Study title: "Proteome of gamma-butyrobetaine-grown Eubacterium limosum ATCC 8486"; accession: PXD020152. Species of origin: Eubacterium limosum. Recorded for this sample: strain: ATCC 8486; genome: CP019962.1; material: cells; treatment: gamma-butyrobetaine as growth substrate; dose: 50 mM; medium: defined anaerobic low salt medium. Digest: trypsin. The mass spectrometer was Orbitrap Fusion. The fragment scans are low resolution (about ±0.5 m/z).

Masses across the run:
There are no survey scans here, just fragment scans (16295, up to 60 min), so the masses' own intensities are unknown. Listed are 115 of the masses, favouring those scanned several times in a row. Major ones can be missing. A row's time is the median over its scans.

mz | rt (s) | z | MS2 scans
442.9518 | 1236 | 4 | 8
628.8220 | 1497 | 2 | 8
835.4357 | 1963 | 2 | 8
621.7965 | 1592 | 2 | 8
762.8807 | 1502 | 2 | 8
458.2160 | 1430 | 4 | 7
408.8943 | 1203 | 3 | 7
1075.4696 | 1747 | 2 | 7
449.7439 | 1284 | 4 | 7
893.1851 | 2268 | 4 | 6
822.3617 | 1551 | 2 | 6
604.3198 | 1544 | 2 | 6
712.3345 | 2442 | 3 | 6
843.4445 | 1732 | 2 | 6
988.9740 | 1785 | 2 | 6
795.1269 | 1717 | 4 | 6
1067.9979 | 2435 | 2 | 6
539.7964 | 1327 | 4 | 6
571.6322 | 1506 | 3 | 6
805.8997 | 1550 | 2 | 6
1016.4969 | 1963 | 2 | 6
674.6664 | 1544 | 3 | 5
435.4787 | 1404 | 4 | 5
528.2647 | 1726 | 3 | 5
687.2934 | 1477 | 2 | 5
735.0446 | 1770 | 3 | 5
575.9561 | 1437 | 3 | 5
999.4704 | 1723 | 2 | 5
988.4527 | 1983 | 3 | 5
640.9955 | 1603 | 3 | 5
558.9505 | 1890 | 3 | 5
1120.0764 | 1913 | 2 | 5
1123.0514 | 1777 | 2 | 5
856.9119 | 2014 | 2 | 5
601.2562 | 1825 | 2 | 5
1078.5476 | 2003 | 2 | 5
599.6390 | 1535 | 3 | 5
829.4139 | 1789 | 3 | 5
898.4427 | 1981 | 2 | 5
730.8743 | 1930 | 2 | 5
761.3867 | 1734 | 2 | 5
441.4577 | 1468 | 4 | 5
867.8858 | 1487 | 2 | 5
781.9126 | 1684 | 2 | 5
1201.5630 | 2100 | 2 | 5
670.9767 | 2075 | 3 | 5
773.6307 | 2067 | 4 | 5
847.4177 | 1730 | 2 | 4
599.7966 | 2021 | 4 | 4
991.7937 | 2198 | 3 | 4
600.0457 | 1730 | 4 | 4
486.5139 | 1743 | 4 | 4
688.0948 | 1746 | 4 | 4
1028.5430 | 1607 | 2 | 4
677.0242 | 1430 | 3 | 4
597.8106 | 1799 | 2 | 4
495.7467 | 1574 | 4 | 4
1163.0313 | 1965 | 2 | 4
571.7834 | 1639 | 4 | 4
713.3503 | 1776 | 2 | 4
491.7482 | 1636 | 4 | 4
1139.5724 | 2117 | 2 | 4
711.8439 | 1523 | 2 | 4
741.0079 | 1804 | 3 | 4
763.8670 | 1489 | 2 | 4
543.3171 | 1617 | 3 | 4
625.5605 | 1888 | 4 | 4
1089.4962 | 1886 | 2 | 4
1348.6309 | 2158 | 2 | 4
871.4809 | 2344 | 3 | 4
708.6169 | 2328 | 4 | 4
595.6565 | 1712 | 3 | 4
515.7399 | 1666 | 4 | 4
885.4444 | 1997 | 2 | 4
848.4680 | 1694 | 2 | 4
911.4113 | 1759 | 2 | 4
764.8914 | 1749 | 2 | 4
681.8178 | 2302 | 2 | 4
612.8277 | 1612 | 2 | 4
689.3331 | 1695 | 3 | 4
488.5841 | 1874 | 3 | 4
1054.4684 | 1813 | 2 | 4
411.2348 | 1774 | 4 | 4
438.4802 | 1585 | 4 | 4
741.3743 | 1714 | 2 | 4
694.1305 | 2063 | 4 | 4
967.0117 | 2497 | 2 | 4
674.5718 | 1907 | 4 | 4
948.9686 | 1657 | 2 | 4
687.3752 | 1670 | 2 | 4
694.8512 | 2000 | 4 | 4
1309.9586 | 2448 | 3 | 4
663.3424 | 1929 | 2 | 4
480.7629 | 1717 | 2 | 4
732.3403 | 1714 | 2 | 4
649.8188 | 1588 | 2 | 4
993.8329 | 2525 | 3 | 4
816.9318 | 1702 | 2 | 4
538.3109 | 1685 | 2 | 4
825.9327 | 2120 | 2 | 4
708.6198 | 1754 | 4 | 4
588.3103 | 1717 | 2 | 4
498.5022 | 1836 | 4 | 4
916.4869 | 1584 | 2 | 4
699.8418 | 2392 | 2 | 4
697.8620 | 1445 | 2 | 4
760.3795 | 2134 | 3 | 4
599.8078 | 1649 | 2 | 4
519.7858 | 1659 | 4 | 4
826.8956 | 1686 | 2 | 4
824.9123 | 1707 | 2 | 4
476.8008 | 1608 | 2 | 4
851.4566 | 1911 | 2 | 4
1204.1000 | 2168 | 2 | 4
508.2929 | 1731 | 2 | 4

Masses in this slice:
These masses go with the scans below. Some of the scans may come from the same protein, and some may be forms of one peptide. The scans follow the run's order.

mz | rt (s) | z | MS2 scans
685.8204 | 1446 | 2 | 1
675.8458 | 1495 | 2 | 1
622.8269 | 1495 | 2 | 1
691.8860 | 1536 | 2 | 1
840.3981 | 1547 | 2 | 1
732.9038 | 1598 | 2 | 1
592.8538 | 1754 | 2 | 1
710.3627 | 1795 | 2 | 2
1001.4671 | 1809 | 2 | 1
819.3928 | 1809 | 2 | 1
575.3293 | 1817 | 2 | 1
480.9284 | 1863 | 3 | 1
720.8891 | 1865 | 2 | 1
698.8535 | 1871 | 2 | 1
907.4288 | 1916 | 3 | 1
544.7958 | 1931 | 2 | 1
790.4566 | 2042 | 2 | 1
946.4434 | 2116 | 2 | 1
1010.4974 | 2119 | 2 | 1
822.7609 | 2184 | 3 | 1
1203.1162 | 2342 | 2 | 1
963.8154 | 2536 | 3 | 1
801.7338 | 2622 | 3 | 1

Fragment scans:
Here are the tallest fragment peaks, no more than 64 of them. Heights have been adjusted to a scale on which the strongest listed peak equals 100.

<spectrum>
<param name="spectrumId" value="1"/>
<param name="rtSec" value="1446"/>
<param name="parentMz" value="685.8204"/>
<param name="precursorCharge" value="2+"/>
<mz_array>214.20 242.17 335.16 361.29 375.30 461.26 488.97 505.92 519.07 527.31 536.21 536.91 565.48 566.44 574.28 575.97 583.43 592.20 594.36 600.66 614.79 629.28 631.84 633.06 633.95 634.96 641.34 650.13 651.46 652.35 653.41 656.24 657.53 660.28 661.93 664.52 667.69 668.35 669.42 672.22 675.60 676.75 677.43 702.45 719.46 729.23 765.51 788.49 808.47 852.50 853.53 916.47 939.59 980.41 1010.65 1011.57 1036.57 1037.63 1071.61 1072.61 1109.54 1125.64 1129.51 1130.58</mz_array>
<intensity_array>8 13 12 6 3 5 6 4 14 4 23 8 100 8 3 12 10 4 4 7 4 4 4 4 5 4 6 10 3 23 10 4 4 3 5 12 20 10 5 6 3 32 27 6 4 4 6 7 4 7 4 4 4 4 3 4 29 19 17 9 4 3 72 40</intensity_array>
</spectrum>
Ranked matches:
- YGNPSSIYQEGR: 99%
Protein: Cysteine desulfurase IscS (iscS, A0AAC9W2X0)
Labelled peaks:
y2-H2O	214.20
b3	335.16
y3	361.29
b5 or y9++	519.07
y10++	575.97
y5	652.35
y5 isotope	653.41
prec-H2O++	676.75
b7-NH3	702.45
b7	719.46
y6	765.51
y7	852.50
y7 isotope	853.53
y8	939.59
b9	1010.65
y9	1036.57
y9 isotope	1037.63

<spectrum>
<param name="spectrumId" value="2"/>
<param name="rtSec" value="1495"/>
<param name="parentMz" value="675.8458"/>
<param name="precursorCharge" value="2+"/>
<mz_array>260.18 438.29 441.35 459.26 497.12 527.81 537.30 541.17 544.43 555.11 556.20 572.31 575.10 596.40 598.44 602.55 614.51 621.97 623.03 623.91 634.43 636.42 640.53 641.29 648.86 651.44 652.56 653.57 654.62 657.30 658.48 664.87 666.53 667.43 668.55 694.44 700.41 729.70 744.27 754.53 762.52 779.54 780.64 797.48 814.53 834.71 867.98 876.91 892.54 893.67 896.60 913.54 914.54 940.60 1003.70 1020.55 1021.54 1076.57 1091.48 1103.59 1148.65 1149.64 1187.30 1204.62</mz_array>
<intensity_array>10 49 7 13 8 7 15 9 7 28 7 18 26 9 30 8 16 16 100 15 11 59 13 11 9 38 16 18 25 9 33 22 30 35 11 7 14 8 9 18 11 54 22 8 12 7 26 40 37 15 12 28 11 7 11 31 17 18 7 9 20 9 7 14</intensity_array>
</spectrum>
Ranked matches:
- AMGAQIQNVYQK: 99%
Protein: MFS transporter (PTZ04_02585, A0ABT5UJQ8)
Labelled peaks:
b3	260.18
y3	438.29
b5-H2O	441.35
b5	459.26
y4	537.30
a6	544.43
b6	572.31
y10++	575.10
y11++	640.53
y5	651.44
y5 isotope	652.56
prec-H2O++	666.53
b7	700.41
y6	779.54
y6 isotope	780.64
b8-NH3	797.48
b8	814.53
y7	892.54
y7 isotope	893.67
b9	913.54
b9 isotope	914.54
y8	1020.55
y8 isotope	1021.54
b10	1076.57
y10	1148.65
y10 isotope	1149.64
b11	1204.62

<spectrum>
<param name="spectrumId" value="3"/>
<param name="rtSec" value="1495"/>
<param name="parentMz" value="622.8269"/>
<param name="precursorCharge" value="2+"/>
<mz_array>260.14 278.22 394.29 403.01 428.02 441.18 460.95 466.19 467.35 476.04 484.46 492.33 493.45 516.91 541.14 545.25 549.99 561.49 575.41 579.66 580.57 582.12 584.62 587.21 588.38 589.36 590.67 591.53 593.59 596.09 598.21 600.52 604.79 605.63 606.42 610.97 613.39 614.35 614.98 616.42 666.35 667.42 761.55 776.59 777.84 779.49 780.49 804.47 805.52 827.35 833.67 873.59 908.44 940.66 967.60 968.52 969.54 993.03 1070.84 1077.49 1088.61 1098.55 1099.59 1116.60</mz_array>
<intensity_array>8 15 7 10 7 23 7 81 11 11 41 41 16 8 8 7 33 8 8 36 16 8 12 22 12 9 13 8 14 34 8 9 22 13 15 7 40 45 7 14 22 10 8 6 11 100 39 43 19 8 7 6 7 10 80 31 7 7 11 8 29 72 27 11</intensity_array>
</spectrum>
Ranked matches:
- RPPDLPQYMK: 99%
Protein: Protease (B2M23_05825, A0AAC9QSS5)
Labelled peaks:
y2-H2O	260.14
y2	278.22
b7++	403.01
y3	441.18
b4	466.19
b4 isotope	467.35
b8++	484.46
b9++	549.99
b5-H2O	561.49
prec-H2O++	613.39
y5	666.35
y5 isotope	667.42
a7	776.59
y6	779.49
y6 isotope	780.49
b7	804.47
b7 isotope	805.52
b8	967.60
b8 isotope	968.52
y9	1088.61
b9	1098.55
b9 isotope	1099.59

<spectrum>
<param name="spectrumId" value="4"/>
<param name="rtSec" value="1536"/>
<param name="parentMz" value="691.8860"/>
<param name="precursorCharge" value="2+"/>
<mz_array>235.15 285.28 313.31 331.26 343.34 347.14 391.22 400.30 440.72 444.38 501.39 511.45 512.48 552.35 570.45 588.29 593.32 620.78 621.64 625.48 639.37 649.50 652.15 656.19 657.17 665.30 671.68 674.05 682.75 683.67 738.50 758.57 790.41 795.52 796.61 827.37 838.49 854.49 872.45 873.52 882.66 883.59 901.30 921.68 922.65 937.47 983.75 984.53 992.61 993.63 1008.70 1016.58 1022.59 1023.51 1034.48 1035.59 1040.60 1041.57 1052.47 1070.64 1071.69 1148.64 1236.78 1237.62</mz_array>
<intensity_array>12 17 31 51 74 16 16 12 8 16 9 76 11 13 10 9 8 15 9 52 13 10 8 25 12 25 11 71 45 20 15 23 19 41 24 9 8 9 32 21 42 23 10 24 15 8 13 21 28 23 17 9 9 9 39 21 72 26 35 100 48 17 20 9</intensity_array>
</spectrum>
Ranked matches:
- AAGISTSGLNPAPVK: 99%
Protein: Uncharacterized protein (B2M23_09590, A0AAC9QU87)
Labelled peaks:
a4	285.28
b4	313.31
y3	343.34
b5	400.30
b6	501.39
y5	511.45
y5 isotope	512.48
b7-H2O	570.45
b7	588.29
y6	625.48
prec-H2O++	682.75
y7	738.50
b9	758.57
y8	795.52
y8 isotope	796.61
b10-H2O	854.49
b10	872.45
b10 isotope	873.52
y9	882.66
y9 isotope	883.59
y10	983.75
b12-H2O	1022.59
b12	1040.60
b12 isotope	1041.57
y11	1070.64
y11 isotope	1071.69
b14	1236.78
b14 isotope	1237.62

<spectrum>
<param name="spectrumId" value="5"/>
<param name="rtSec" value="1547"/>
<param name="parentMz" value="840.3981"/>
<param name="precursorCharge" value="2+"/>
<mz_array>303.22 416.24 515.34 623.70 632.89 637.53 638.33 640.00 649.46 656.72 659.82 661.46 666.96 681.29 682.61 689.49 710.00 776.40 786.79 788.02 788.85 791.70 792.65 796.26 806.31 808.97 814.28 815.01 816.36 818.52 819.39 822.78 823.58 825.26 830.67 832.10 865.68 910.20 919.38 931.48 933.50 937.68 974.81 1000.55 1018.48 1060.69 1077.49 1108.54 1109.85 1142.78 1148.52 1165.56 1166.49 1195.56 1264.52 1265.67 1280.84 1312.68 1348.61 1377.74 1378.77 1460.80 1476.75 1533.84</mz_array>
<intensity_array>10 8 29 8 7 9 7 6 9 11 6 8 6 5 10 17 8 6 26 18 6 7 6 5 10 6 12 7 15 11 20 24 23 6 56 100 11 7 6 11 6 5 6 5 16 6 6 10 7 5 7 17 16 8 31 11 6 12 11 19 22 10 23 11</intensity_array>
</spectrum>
Ranked matches:
- RQDDEGDDSFVIVGK: 99%
Protein: 23S rRNA (Guanosine(2251)-2'-O)-methyltransferase RlmB (rlmB, A0ABT5USK0)
Labelled peaks:
y3	303.22
b4	515.34
b12++ or y13-H2O++	689.49
b7	816.36
b8	931.48
b9-H2O	1000.55
b9	1018.48
b10-NH3	1148.52
b10	1165.56
b11	1264.52
b11 isotope	1265.67
y12	1280.84
b12	1377.74
y13-NH3	1378.77
b13	1476.75
b14	1533.84

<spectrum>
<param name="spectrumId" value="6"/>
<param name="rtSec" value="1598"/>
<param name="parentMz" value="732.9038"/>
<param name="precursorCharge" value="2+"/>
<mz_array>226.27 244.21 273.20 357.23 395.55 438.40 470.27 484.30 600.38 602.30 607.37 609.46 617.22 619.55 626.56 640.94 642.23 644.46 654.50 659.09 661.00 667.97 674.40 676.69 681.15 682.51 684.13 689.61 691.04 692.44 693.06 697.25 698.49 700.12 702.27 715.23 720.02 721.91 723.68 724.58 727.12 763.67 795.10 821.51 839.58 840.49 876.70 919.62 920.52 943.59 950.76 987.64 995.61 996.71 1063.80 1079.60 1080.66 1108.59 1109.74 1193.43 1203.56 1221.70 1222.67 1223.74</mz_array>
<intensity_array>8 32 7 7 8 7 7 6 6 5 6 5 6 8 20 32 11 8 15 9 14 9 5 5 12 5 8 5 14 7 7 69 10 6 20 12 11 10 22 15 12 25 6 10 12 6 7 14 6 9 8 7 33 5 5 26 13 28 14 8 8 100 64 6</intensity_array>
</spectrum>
Ranked matches:
- SANLC[Carbamidomethyl]GVHGVIIPK: 99%
Protein: 23S rRNA (Guanosine(2251)-2'-O)-methyltransferase RlmB (rlmB, A0ABT5USK0)
Labelled peaks:
y2-H2O	226.27
y2	244.21
b3	273.20
y3	357.23
y4	470.27
y6-NH3	609.46
y6	626.56
a7	674.40
y13++	689.61
b7	702.27
y7	763.67
b8-H2O	821.51
b8	839.58
b8 isotope	840.49
y9	919.62
y9 isotope	920.52
b10	995.61
b10 isotope	996.71
y10	1079.60
y10 isotope	1080.66
b11	1108.59
b11 isotope	1109.74
b12-H2O	1203.56
b12	1221.70
b12 isotope	1222.67

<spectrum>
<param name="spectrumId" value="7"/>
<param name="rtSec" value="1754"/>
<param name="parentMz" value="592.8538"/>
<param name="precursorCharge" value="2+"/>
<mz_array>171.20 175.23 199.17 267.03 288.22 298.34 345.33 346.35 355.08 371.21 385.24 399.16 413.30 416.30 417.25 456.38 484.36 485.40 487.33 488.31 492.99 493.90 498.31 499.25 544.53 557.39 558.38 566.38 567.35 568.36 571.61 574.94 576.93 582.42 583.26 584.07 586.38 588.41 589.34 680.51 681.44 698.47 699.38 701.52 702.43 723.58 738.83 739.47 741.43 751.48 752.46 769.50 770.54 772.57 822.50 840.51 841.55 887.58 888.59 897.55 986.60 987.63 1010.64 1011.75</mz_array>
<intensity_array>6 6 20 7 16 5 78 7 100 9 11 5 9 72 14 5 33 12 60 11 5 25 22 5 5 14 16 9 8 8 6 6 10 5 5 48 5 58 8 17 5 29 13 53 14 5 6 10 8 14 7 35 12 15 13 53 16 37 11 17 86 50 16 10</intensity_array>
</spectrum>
Ranked matches:
- VVVDAITAAGLR: 99%
Protein: Cobalamin-binding protein (B2M23_02130, A0AAC9W139)
Labelled peaks:
a2	171.20
y1	175.23
b2	199.17
y2	288.22
b3	298.34
y3	345.33
a4	385.24
b4	413.30
y4	416.30
y4 isotope	417.25
a5	456.38
b5	484.36
b5 isotope	485.40
y5	487.33
y5 isotope	488.31
y10++	493.90
prec-H2O++	584.07
y6	588.41
y6 isotope	589.34
b7-H2O	680.51
b7	698.47
b7 isotope	699.38
y7	701.52
y7 isotope	702.43
b8-H2O	751.48
b8-H2O isotope	752.46
b8	769.50
b8 isotope	770.54
y8	772.57
b9-H2O	822.50
b9	840.51
b9 isotope	841.55
y9	887.58
y9 isotope	888.59
b10	897.55
y10	986.60
y10 isotope	987.63
b11	1010.64
b11 isotope	1011.75

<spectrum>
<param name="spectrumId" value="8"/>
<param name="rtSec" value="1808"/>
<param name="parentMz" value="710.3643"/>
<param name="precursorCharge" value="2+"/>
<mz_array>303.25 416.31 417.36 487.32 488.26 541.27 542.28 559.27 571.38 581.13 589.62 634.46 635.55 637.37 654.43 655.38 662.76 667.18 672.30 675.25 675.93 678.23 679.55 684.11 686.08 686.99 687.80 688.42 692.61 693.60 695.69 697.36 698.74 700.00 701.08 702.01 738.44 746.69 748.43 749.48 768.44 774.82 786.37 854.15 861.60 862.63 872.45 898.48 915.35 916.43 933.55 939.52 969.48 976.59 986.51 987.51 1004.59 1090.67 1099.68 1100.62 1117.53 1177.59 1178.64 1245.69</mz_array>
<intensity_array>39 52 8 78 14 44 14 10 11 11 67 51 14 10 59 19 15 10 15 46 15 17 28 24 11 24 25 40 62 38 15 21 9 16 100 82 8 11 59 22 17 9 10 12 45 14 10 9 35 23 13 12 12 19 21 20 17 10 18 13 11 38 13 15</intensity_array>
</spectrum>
Ranked matches:
- EISNDLNFALQR: 99%
Protein: Cobalamin-binding protein (B2M23_02130, A0AAC9W139)
Labelled peaks:
y2	303.25
y3	416.31
y3 isotope	417.36
y4	487.32
y4 isotope	488.26
b5-H2O	541.27
b5	559.27
y10++	589.62
y5	634.46
y5 isotope	635.55
b6	672.30
prec-H2O++	701.08
y6	748.43
y6 isotope	749.48
b7-H2O	768.44
b7	786.37
y7	861.60
y7 isotope	862.63
b8	933.55
y8	976.59
b9-H2O	986.51
b9	1004.59
y9	1090.67
b10-H2O	1099.68
b10	1117.53
y10	1177.59
y10 isotope	1178.64
b11	1245.69

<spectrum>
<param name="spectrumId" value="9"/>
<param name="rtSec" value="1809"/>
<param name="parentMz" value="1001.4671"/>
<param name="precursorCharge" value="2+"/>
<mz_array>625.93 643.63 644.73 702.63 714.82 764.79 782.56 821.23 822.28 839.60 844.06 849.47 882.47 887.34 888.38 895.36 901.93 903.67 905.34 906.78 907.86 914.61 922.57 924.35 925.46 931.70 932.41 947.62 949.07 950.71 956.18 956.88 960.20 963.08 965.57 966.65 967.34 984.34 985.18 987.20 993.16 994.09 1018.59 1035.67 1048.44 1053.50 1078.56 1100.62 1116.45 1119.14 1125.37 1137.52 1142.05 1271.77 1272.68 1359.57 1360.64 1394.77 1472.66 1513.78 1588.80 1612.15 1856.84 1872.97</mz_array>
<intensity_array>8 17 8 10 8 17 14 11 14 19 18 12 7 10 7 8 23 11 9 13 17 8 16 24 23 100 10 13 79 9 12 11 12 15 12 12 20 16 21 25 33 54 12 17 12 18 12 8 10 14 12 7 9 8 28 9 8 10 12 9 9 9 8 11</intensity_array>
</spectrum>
Ranked matches:
- TVTLDLSGYQC[Carbamidomethyl]GSMNEVK: 90%
Protein: TIGR00268 family protein (B2M23_01620, A0AAC9QRQ3)
Labelled peaks:
b6	643.63
b6 isotope	644.73
a7	702.63
y8	924.35
b9	950.71
y9-NH3	1035.67
b10	1078.56
y11	1272.68
y12	1359.57
y12 isotope	1360.64
y13	1472.66
b14	1513.78

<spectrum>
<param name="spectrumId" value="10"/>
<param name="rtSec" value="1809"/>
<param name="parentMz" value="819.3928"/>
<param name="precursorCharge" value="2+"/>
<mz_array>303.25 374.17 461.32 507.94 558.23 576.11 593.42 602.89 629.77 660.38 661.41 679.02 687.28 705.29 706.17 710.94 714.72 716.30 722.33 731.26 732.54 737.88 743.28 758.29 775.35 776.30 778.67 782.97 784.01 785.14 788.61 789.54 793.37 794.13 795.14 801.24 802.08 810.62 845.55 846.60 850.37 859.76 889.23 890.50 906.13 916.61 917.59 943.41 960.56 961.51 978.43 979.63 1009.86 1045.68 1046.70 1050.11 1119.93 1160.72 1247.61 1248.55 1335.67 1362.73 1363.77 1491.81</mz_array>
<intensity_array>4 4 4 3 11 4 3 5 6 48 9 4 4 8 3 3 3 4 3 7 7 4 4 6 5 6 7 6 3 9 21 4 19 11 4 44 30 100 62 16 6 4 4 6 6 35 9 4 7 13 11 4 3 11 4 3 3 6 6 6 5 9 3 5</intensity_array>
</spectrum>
Ranked matches:
- QFDSDEAGGAPFLGVK: 99%
Protein: Phosphate acyltransferase (plsX, A0ABT5UUI9)
Labelled peaks:
y3	303.25
b3-NH3	374.17
b4-NH3	461.32
b5	593.42
y6	660.38
y6 isotope	661.41
b6-NH3	705.29
b6-NH3 isotope	706.17
b6	722.33
b7-H2O	775.35
b7-NH3	776.30
y8	788.61
y8 isotope	789.54
b7	793.37
prec-H2O++	810.62
y9	845.55
y9 isotope	846.60
b8	850.37
b9-NH3	890.50
y10	916.61
y10 isotope	917.59
b10-H2O	960.56
b10-NH3	961.51
b10	978.43
y11	1045.68
y11 isotope	1046.70
y12	1160.72
y13	1247.61
y13 isotope	1248.55
b13	1335.67
y14	1362.73
y14 isotope	1363.77

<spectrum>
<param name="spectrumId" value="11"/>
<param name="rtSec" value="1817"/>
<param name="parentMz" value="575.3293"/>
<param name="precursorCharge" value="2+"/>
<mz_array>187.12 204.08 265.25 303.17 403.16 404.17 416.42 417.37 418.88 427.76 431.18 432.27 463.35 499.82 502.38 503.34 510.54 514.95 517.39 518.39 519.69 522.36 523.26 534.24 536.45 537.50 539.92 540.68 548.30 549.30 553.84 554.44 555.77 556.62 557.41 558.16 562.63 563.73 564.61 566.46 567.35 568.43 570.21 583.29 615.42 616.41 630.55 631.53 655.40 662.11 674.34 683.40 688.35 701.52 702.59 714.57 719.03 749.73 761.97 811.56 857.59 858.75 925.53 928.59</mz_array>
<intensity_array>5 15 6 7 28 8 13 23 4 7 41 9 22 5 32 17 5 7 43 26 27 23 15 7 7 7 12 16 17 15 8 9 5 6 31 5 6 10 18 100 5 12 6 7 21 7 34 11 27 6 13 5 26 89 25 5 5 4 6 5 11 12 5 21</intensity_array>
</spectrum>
Ranked matches:
- EYGVALTLVGK: 99%
Protein: Phosphate acyltransferase (plsX, A0ABT5UUI9)
Labelled peaks:
y2-NH3	187.12
y2	204.08
a2	265.25
y3	303.17
y4	416.42
b4-H2O	431.18
b4-H2O isotope	432.27
y5	517.39
prec-H2O++	566.46
b6-H2O	615.42
b6-H2O isotope	616.41
y6	630.55
y6 isotope	631.53
y7-H2O	683.40
y7	701.52
y7 isotope	702.59
y9	857.59
b9-H2O	928.59

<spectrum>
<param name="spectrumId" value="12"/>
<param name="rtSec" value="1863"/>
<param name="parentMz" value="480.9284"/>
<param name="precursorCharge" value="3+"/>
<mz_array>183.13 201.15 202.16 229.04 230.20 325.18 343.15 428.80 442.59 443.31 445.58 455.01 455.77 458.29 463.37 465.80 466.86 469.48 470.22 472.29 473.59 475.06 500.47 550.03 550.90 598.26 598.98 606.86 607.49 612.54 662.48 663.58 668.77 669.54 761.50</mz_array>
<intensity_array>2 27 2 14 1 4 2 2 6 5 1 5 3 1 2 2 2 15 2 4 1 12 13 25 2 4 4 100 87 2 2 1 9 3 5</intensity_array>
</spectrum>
Ranked matches:
- DLNVDLLSLSSHK: 90%
Protein: Cysteine desulfurase IscS (iscS, A0AAC9W2X0)
Labelled peaks:
a2	201.15
b2	229.04
b3-H2O	325.18
b3	343.15
prec-H2O+++	475.06
y9++	500.47
y10++	550.03
y11++	606.86

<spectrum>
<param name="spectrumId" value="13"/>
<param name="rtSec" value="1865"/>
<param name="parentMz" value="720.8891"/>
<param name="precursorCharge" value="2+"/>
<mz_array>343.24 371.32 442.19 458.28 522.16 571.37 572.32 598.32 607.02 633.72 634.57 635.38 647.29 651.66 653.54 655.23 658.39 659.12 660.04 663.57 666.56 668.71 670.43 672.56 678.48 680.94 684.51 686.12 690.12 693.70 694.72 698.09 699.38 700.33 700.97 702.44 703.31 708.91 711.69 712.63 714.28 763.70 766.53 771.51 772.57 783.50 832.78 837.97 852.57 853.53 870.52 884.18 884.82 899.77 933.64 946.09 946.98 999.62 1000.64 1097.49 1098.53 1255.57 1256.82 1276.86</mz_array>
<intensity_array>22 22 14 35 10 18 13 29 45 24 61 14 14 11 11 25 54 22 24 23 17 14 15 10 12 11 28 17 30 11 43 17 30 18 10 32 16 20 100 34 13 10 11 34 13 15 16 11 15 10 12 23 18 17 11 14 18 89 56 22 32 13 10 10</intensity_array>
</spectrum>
Ranked matches:
- DLNVDLLSLSSHK: 99%
Protein: Cysteine desulfurase IscS (iscS, A0AAC9W2X0)
Labelled peaks:
b3	343.24
y3	371.32
b4	442.19
y4	458.28
y5	571.37
y11++	607.02
y6	658.39
y12++	663.57
b6	670.43
prec-H2O++	711.69
b7-NH3	766.53
y7	771.51
y7 isotope	772.57
b7	783.50
b8-H2O	852.57
b8	870.52
y9	999.62
y9 isotope	1000.64
y10	1098.53

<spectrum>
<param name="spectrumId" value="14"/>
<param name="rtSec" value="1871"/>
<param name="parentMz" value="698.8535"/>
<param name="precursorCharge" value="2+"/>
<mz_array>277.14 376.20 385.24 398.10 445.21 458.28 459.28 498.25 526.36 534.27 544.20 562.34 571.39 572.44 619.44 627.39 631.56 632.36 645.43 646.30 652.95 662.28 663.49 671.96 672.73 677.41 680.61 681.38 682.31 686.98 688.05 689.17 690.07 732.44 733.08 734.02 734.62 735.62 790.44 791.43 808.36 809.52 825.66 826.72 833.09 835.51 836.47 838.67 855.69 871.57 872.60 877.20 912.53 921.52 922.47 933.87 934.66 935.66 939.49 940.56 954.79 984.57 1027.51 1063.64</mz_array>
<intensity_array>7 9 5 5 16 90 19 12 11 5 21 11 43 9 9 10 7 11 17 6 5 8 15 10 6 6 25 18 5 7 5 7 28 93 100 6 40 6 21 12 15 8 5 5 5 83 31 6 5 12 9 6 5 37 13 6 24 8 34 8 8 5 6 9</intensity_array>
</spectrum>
Ranked matches:
- EGFEVTYLPVDK: 99%
Protein: Cysteine desulfurase IscS (iscS, A0AAC9W2X0)
Labelled peaks:
b4-H2O	445.21
y4	458.28
y4 isotope	459.28
a5	534.27
b5	562.34
y5	571.39
y5 isotope	572.44
b6-H2O	645.43
b6-H2O isotope	646.30
b6	663.49
prec-H2O++	690.07
y6	734.62
y6 isotope	735.62
b7-H2O	808.36
b7-H2O isotope	809.52
y7	835.51
y7 isotope	836.47
b8-H2O	921.52
b8-H2O isotope	922.47
y8	934.66
y8 isotope	935.66
b8	939.49
b8 isotope	940.56
y9	1063.64

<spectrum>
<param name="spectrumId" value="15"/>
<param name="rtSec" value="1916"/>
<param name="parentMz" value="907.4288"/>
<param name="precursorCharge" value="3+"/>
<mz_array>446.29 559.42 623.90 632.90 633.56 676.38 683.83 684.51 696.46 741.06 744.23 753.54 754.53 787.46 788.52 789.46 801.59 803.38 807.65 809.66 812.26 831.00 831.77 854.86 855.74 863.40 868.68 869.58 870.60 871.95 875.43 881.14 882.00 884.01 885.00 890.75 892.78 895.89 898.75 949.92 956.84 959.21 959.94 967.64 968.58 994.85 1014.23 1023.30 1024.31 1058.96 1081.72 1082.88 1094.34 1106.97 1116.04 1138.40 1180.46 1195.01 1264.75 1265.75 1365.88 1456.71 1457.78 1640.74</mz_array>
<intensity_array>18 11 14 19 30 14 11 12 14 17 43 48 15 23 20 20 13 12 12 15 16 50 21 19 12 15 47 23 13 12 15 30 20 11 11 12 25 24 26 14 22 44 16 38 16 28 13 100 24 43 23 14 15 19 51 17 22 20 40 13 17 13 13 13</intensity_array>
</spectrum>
Ranked matches:
- DDMENAGAIWHDTPSIVDGHIISAR: 99%
Protein: Protease (B2M23_05825, A0AAC9QSS5)
Labelled peaks:
y4	446.29
y5	559.42
y12++	632.90
b6	676.38
y13++	683.83
y6	696.46
y14++	741.06
y21+++	744.23
y7	753.54
y7 isotope	754.53
y22+++ or b8-NH3	787.46
y15++	809.66
y23+++	831.00
y8	868.68
y8 isotope	869.58
y17++	959.21
y9	967.64
y9 isotope	968.58
y18++	994.85
y19++	1023.30
y20++	1058.96
b20++	1081.72
y21++	1116.04
b21++	1138.40
y22++	1180.46
b22++	1195.01
y12	1264.75
y12 isotope	1265.75
y13	1365.88
b13	1456.71
b13 isotope	1457.78
b15	1640.74

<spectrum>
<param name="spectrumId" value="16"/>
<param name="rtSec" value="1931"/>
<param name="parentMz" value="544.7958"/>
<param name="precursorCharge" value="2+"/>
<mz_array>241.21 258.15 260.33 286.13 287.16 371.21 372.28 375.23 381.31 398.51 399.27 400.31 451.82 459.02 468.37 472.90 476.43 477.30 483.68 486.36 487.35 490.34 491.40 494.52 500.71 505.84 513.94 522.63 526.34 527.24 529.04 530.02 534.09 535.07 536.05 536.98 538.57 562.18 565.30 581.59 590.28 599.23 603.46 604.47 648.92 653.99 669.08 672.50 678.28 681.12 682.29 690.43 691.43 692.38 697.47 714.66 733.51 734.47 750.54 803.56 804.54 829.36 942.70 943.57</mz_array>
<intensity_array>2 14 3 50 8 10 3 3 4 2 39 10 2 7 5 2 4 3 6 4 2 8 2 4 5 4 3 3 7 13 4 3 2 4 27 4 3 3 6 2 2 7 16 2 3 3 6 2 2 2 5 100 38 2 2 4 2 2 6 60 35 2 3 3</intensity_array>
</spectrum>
Ranked matches:
- DGLISLDDLK: 99%
Protein: Cysteine desulfurase IscS (iscS, A0AAC9W2X0)
Labelled peaks:
a3	258.15
y2	260.33
b3	286.13
a4	371.21
y3	375.23
b4-H2O	381.31
b4	399.27
b4 isotope	400.31
b5-H2O	468.37
b5	486.36
b5 isotope	487.35
y4	490.34
y4 isotope	491.40
prec-H2O++	536.05
y5	603.46
y5 isotope	604.47
y6	690.43
y6 isotope	691.43
y7	803.56
y7 isotope	804.54
b8	829.36

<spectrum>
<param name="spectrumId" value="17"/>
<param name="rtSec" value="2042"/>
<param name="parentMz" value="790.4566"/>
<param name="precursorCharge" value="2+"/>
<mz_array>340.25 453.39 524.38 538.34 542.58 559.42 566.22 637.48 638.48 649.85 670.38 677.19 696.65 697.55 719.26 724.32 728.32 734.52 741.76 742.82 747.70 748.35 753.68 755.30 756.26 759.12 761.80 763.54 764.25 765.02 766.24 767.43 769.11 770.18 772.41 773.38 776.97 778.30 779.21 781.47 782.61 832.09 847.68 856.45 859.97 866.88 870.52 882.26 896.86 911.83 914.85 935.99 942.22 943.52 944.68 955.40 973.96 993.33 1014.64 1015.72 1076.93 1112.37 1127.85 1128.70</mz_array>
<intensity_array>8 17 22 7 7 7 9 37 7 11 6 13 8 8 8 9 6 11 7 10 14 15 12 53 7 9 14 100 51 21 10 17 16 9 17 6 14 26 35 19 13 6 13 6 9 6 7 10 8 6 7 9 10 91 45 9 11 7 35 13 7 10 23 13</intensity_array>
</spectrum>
Ranked matches:
- IPELLAPAGTLESIR: 90%
Protein: Peptidase U32 collagenase domain-containing protein (B2M23_10225, A0AAC9W3H3)
Labelled peaks:
b3	340.25
b4	453.39
a5	538.34
b6	637.48
b6 isotope	638.48
b7	734.52
prec-H2O++	781.47
y9	943.52
y9 isotope	944.68
y10	1014.64
y10 isotope	1015.72
y11	1127.85
y11 isotope	1128.70

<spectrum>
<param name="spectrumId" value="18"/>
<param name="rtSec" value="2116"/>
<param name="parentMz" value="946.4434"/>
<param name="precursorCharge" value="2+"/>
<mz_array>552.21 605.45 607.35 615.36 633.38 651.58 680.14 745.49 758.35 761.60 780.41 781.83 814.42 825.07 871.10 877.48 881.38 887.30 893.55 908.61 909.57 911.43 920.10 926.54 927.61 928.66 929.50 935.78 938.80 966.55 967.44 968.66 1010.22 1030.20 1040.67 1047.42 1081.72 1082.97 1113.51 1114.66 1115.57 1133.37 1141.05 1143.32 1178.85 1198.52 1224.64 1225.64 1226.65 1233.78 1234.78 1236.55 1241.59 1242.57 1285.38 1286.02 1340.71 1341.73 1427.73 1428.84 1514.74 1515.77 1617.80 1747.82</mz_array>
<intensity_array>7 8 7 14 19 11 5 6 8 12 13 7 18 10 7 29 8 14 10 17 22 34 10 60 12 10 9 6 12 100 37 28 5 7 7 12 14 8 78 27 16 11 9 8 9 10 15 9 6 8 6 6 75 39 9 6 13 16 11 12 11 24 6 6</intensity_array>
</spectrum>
Ranked matches:
- TYLSSVQFPDFEAMEK: 99%
Protein: MFS transporter (PTZ04_02585, A0ABT5UJQ8)
Labelled peaks:
b5	552.21
y5	607.35
b6-H2O	633.38
y14++	814.42
b8-H2O	908.61
b8-NH3	909.57
b8	926.54
b8 isotope	927.61
y8	966.55
y8 isotope	967.44
y9	1113.51
y9 isotope	1114.66
y10-NH3	1224.64
y10-NH3 isotope	1225.64
y10	1241.59
y10 isotope	1242.57
y11	1340.71
y12	1427.73
y12 isotope	1428.84
y13	1514.74

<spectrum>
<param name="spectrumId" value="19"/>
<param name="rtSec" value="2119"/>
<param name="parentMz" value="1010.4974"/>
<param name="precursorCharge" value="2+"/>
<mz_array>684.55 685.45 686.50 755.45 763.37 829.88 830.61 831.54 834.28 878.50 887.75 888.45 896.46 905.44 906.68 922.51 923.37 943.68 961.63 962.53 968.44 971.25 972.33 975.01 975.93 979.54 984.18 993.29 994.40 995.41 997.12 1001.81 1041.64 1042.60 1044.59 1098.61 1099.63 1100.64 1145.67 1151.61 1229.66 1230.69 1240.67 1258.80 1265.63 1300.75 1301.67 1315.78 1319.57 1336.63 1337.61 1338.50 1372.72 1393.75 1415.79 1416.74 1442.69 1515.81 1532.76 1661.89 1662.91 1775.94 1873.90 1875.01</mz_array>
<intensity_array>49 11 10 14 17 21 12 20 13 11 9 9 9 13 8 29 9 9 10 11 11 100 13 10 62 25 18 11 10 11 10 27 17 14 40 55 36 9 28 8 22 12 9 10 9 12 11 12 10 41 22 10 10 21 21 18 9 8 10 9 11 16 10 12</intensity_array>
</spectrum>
Ranked matches:
- MNIFVDAMGGDNAPVEIVK: 99%
Protein: Phosphate acyltransferase (plsX, A0ABT5UUI9)
Labelled peaks:
y6	684.55
y6 isotope	685.45
y7	755.45
a7	763.37
y16++	831.54
b8-NH3	905.44
b8	922.51
b8 isotope	923.37
b9-NH3	962.53
b9	979.54
prec-H2O++	1001.81
y10	1041.64
y10 isotope	1042.60
y11	1098.61
y11 isotope	1099.63
b11	1151.61
y12	1229.66
y12 isotope	1230.69
b12	1265.63
y13	1300.75
y13 isotope	1301.67
b13-NH3	1319.57
b13	1336.63
b13 isotope	1337.61
y14	1415.79
y14 isotope	1416.74
b15-NH3	1515.81
b15	1532.76
y16	1661.89
y16 isotope	1662.91
b18	1873.90
b18 isotope	1875.01

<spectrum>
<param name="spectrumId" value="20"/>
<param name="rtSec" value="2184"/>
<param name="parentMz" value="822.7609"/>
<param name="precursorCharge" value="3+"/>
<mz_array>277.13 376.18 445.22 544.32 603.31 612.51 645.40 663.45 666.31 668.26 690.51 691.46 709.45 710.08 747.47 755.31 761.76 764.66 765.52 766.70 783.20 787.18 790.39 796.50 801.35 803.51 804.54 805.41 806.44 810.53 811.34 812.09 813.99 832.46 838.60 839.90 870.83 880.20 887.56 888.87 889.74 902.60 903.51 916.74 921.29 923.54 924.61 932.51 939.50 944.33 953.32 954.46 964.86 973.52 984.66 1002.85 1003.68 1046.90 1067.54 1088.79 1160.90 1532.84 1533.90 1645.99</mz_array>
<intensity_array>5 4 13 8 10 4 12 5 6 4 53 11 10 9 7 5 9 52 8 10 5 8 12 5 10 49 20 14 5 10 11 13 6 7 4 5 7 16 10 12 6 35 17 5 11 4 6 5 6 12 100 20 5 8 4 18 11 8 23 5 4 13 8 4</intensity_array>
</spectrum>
Relative to scan 16, the neutral mass is about 1377.68 Da heavier. Recurring here: scan 16's y5, y6 and y7.
Ranked matches:
- EGFEVTYLPVDKDGLISLDDLK: 99%
Protein: Cysteine desulfurase IscS (iscS, A0AAC9W2X0)
Labelled peaks:
b4-H2O	445.22
b5-H2O	544.32
y5	603.31
b6-H2O	645.40
b6	663.45
y12++	666.31
y6	690.51
y6 isotope	691.46
b13++	747.47
y14++	764.66
y7	803.51
y7 isotope	804.54
y15-H2O++	812.09
b15++	832.46
b16-H2O++	880.20
b16++	888.87
y16++	902.60
y8	916.74
b8-H2O	921.29
b17-H2O++	923.54
b17++	932.51
b8	939.50
y17++	953.32
y9	973.52
y18++	1002.85
b19++	1046.90
y19++	1067.54
y10	1088.79

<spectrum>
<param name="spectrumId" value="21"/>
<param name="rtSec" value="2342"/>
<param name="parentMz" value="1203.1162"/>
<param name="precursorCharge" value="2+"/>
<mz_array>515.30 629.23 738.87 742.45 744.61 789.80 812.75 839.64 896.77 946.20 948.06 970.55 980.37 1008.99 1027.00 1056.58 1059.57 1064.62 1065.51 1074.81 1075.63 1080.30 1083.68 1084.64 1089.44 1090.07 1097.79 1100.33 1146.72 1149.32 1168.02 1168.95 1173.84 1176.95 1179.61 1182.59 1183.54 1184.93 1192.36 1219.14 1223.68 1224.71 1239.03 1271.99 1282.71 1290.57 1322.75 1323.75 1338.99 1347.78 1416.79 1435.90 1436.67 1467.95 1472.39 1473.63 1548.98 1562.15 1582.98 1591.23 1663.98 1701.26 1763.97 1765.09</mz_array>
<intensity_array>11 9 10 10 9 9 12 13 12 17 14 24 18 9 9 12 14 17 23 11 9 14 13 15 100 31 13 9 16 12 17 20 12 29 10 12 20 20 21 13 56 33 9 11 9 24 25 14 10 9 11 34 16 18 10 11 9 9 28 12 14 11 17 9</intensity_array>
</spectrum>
Ranked matches:
- DIPTTDVDILVC[Carbamidomethyl]DGFTGNIVLK: 90%
Protein: Phosphate acyltransferase (plsX, A0ABT5UUI9)
Labelled peaks:
b7	742.45
y7	744.61
b9	970.55
b10-H2O	1065.51
b10	1083.68
y20++	1089.44
b11	1182.59
y11	1223.68
y11 isotope	1224.71
y12	1322.75
y12 isotope	1323.75
y13	1435.90
y14	1548.98
y15	1663.98

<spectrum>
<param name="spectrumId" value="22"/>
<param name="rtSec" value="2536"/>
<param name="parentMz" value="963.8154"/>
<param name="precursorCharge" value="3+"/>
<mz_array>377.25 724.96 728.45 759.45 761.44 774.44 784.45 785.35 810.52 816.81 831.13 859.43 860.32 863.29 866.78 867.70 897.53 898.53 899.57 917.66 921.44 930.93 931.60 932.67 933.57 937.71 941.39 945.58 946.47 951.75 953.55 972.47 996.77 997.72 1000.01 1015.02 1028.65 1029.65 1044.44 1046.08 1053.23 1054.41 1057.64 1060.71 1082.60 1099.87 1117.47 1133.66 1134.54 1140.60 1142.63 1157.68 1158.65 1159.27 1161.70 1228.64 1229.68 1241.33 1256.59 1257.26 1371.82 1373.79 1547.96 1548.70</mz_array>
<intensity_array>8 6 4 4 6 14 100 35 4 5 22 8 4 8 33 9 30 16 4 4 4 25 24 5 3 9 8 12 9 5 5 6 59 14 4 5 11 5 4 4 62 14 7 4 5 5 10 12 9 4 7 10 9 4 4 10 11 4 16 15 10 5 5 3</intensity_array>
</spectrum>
Ranked matches:
- IYLDNAATTAVDEAVLAEMLPYFTEK as its M+1 isotope: 90%
Protein: Cysteine desulfurase IscS (iscS, A0AAC9W2X0)
Labelled peaks:
y3	377.25
b14++	724.96
b7	761.44
b15++	774.44
y6	784.45
y6 isotope	785.35
b16++	831.13
b17++	866.78
y7	897.53
y7 isotope	898.53
b18++	930.93
b9-H2O	945.58
b19++	996.77
y8	1028.65
y8 isotope	1029.65
b20++	1053.23
b11	1133.66
b11 isotope	1134.54
y9-NH3	1140.60
y9	1157.68
y9 isotope	1158.65
y10	1228.64
y23-H2O++	1241.33
b23++	1256.59
b25++	1371.82
b15	1547.96

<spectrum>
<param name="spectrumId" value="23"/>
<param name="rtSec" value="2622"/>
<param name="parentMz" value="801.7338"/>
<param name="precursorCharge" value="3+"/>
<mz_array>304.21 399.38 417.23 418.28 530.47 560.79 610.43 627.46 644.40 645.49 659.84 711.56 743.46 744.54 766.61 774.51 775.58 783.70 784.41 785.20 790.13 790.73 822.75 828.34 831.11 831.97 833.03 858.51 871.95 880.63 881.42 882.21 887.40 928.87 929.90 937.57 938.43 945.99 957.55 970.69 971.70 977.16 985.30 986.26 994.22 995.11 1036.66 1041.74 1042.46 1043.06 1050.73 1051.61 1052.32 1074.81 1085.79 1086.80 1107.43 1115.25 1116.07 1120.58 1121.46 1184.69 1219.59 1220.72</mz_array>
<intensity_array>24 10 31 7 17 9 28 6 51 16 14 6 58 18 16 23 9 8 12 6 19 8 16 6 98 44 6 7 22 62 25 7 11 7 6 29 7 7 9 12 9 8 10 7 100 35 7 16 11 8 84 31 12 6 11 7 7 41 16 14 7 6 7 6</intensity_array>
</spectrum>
Ranked matches:
- HTTMEDIEYVVDNLVNIIER: 99%
Protein: Cysteine desulfurase IscS (iscS, A0AAC9W2X0)
Labelled peaks:
y2	304.21
y3	417.23
y3 isotope	418.28
y4	530.47
b9++	560.79
b10++	610.43
y5-NH3	627.46
y5	644.40
y5 isotope	645.49
b11++	659.84
y6	743.46
y6 isotope	744.54
b13++	774.51
b7	828.34
b14++	831.11
b15++	880.63
b16++	937.57
b8	957.55
y8	970.69
y8 isotope	971.70
b17++	994.22
b18-H2O++	1041.74
b18++	1050.73
b19++	1115.25
b9	1120.58
b9 isotope	1121.46
y10	1184.69
b10	1219.59
b10 isotope	1220.72

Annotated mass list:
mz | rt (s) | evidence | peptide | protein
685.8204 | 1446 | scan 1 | YGNPSSIYQEGR | iscS
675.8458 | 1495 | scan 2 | AMGAQIQNVYQK | MFS transporter (A0ABT5UJQ8)
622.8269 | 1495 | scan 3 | RPPDLPQYMK | Protease (A0AAC9QSS5)
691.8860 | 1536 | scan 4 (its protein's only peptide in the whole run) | AAGISTSGLNPAPVK | Uncharacterized protein (A0AAC9QU87) (rests on one peptide)
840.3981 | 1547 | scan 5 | RQDDEGDDSFVIVGK | rlmB
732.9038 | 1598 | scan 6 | SANLC[Carbamidomethyl]GVHGVIIPK | rlmB
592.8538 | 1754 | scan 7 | VVVDAITAAGLR | Cobalamin-binding protein (A0AAC9W139)
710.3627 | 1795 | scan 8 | EISNDLNFALQR | Cobalamin-binding protein (A0AAC9W139)
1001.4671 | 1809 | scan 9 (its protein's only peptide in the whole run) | TVTLDLSGYQC[Carbamidomethyl]GSMNEVK | TIGR00268 family protein (A0AAC9QRQ3) (rests on one peptide)
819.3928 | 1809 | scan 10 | QFDSDEAGGAPFLGVK | plsX
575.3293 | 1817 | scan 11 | EYGVALTLVGK | plsX
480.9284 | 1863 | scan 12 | DLNVDLLSLSSHK | iscS
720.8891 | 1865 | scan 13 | DLNVDLLSLSSHK | iscS
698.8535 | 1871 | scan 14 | EGFEVTYLPVDK | iscS
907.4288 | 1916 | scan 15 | DDMENAGAIWHDTPSIVDGHIISAR | Protease (A0AAC9QSS5)
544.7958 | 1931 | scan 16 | DGLISLDDLK | iscS
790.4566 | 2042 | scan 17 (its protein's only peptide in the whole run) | IPELLAPAGTLESIR | Peptidase U32 collagenase domain-containing protein (A0AAC9W3H3) (rests on one peptide)
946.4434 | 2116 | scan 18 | TYLSSVQFPDFEAMEK | MFS transporter (A0ABT5UJQ8)
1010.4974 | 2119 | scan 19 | MNIFVDAMGGDNAPVEIVK | plsX
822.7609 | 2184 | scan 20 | EGFEVTYLPVDKDGLISLDDLK | iscS
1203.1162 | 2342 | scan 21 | DIPTTDVDILVC[Carbamidomethyl]DGFTGNIVLK | plsX
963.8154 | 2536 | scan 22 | IYLDNAATTAVDEAVLAEMLPYFTEK as its M+1 isotope | iscS
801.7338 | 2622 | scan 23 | HTTMEDIEYVVDNLVNIIER | iscS

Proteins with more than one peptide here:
- Scans 1, 12, 13, 14, 16, 20, 22 and 23: 7 peptides of Cysteine desulfurase IscS (iscS, A0AAC9W2X0). These scans cover residues 4-41, 113-134, 190-202 and 357-376 of its 402 residues.
- Scans 2 and 18: 2 peptides of MFS transporter (PTZ04_02585, A0ABT5UJQ8). These scans cover residues 476-491 and 603-614 of its 655 residues.
- Scans 3 and 15: 2 peptides of Protease (B2M23_05825, A0AAC9QSS5). These scans cover residues 129-163 of its 171 residues.
- Scans 5 and 6: 2 peptides of 23S rRNA (Guanosine(2251)-2'-O)-methyltransferase RlmB (rlmB, A0ABT5USK0). These scans cover residues 34-48 and 155-168 of its 283 residues.
- Scans 7 and 8: 2 peptides of Cobalamin-binding protein (B2M23_02130, A0AAC9W139). These scans cover residues 33-44 and 156-167 of its 210 residues.
- Scans 10, 11, 19 and 21: 4 peptides of Phosphate acyltransferase (plsX, A0ABT5UUI9). These scans cover residues 1-19, 27-37, 212-233 and 273-288 of its 338 residues.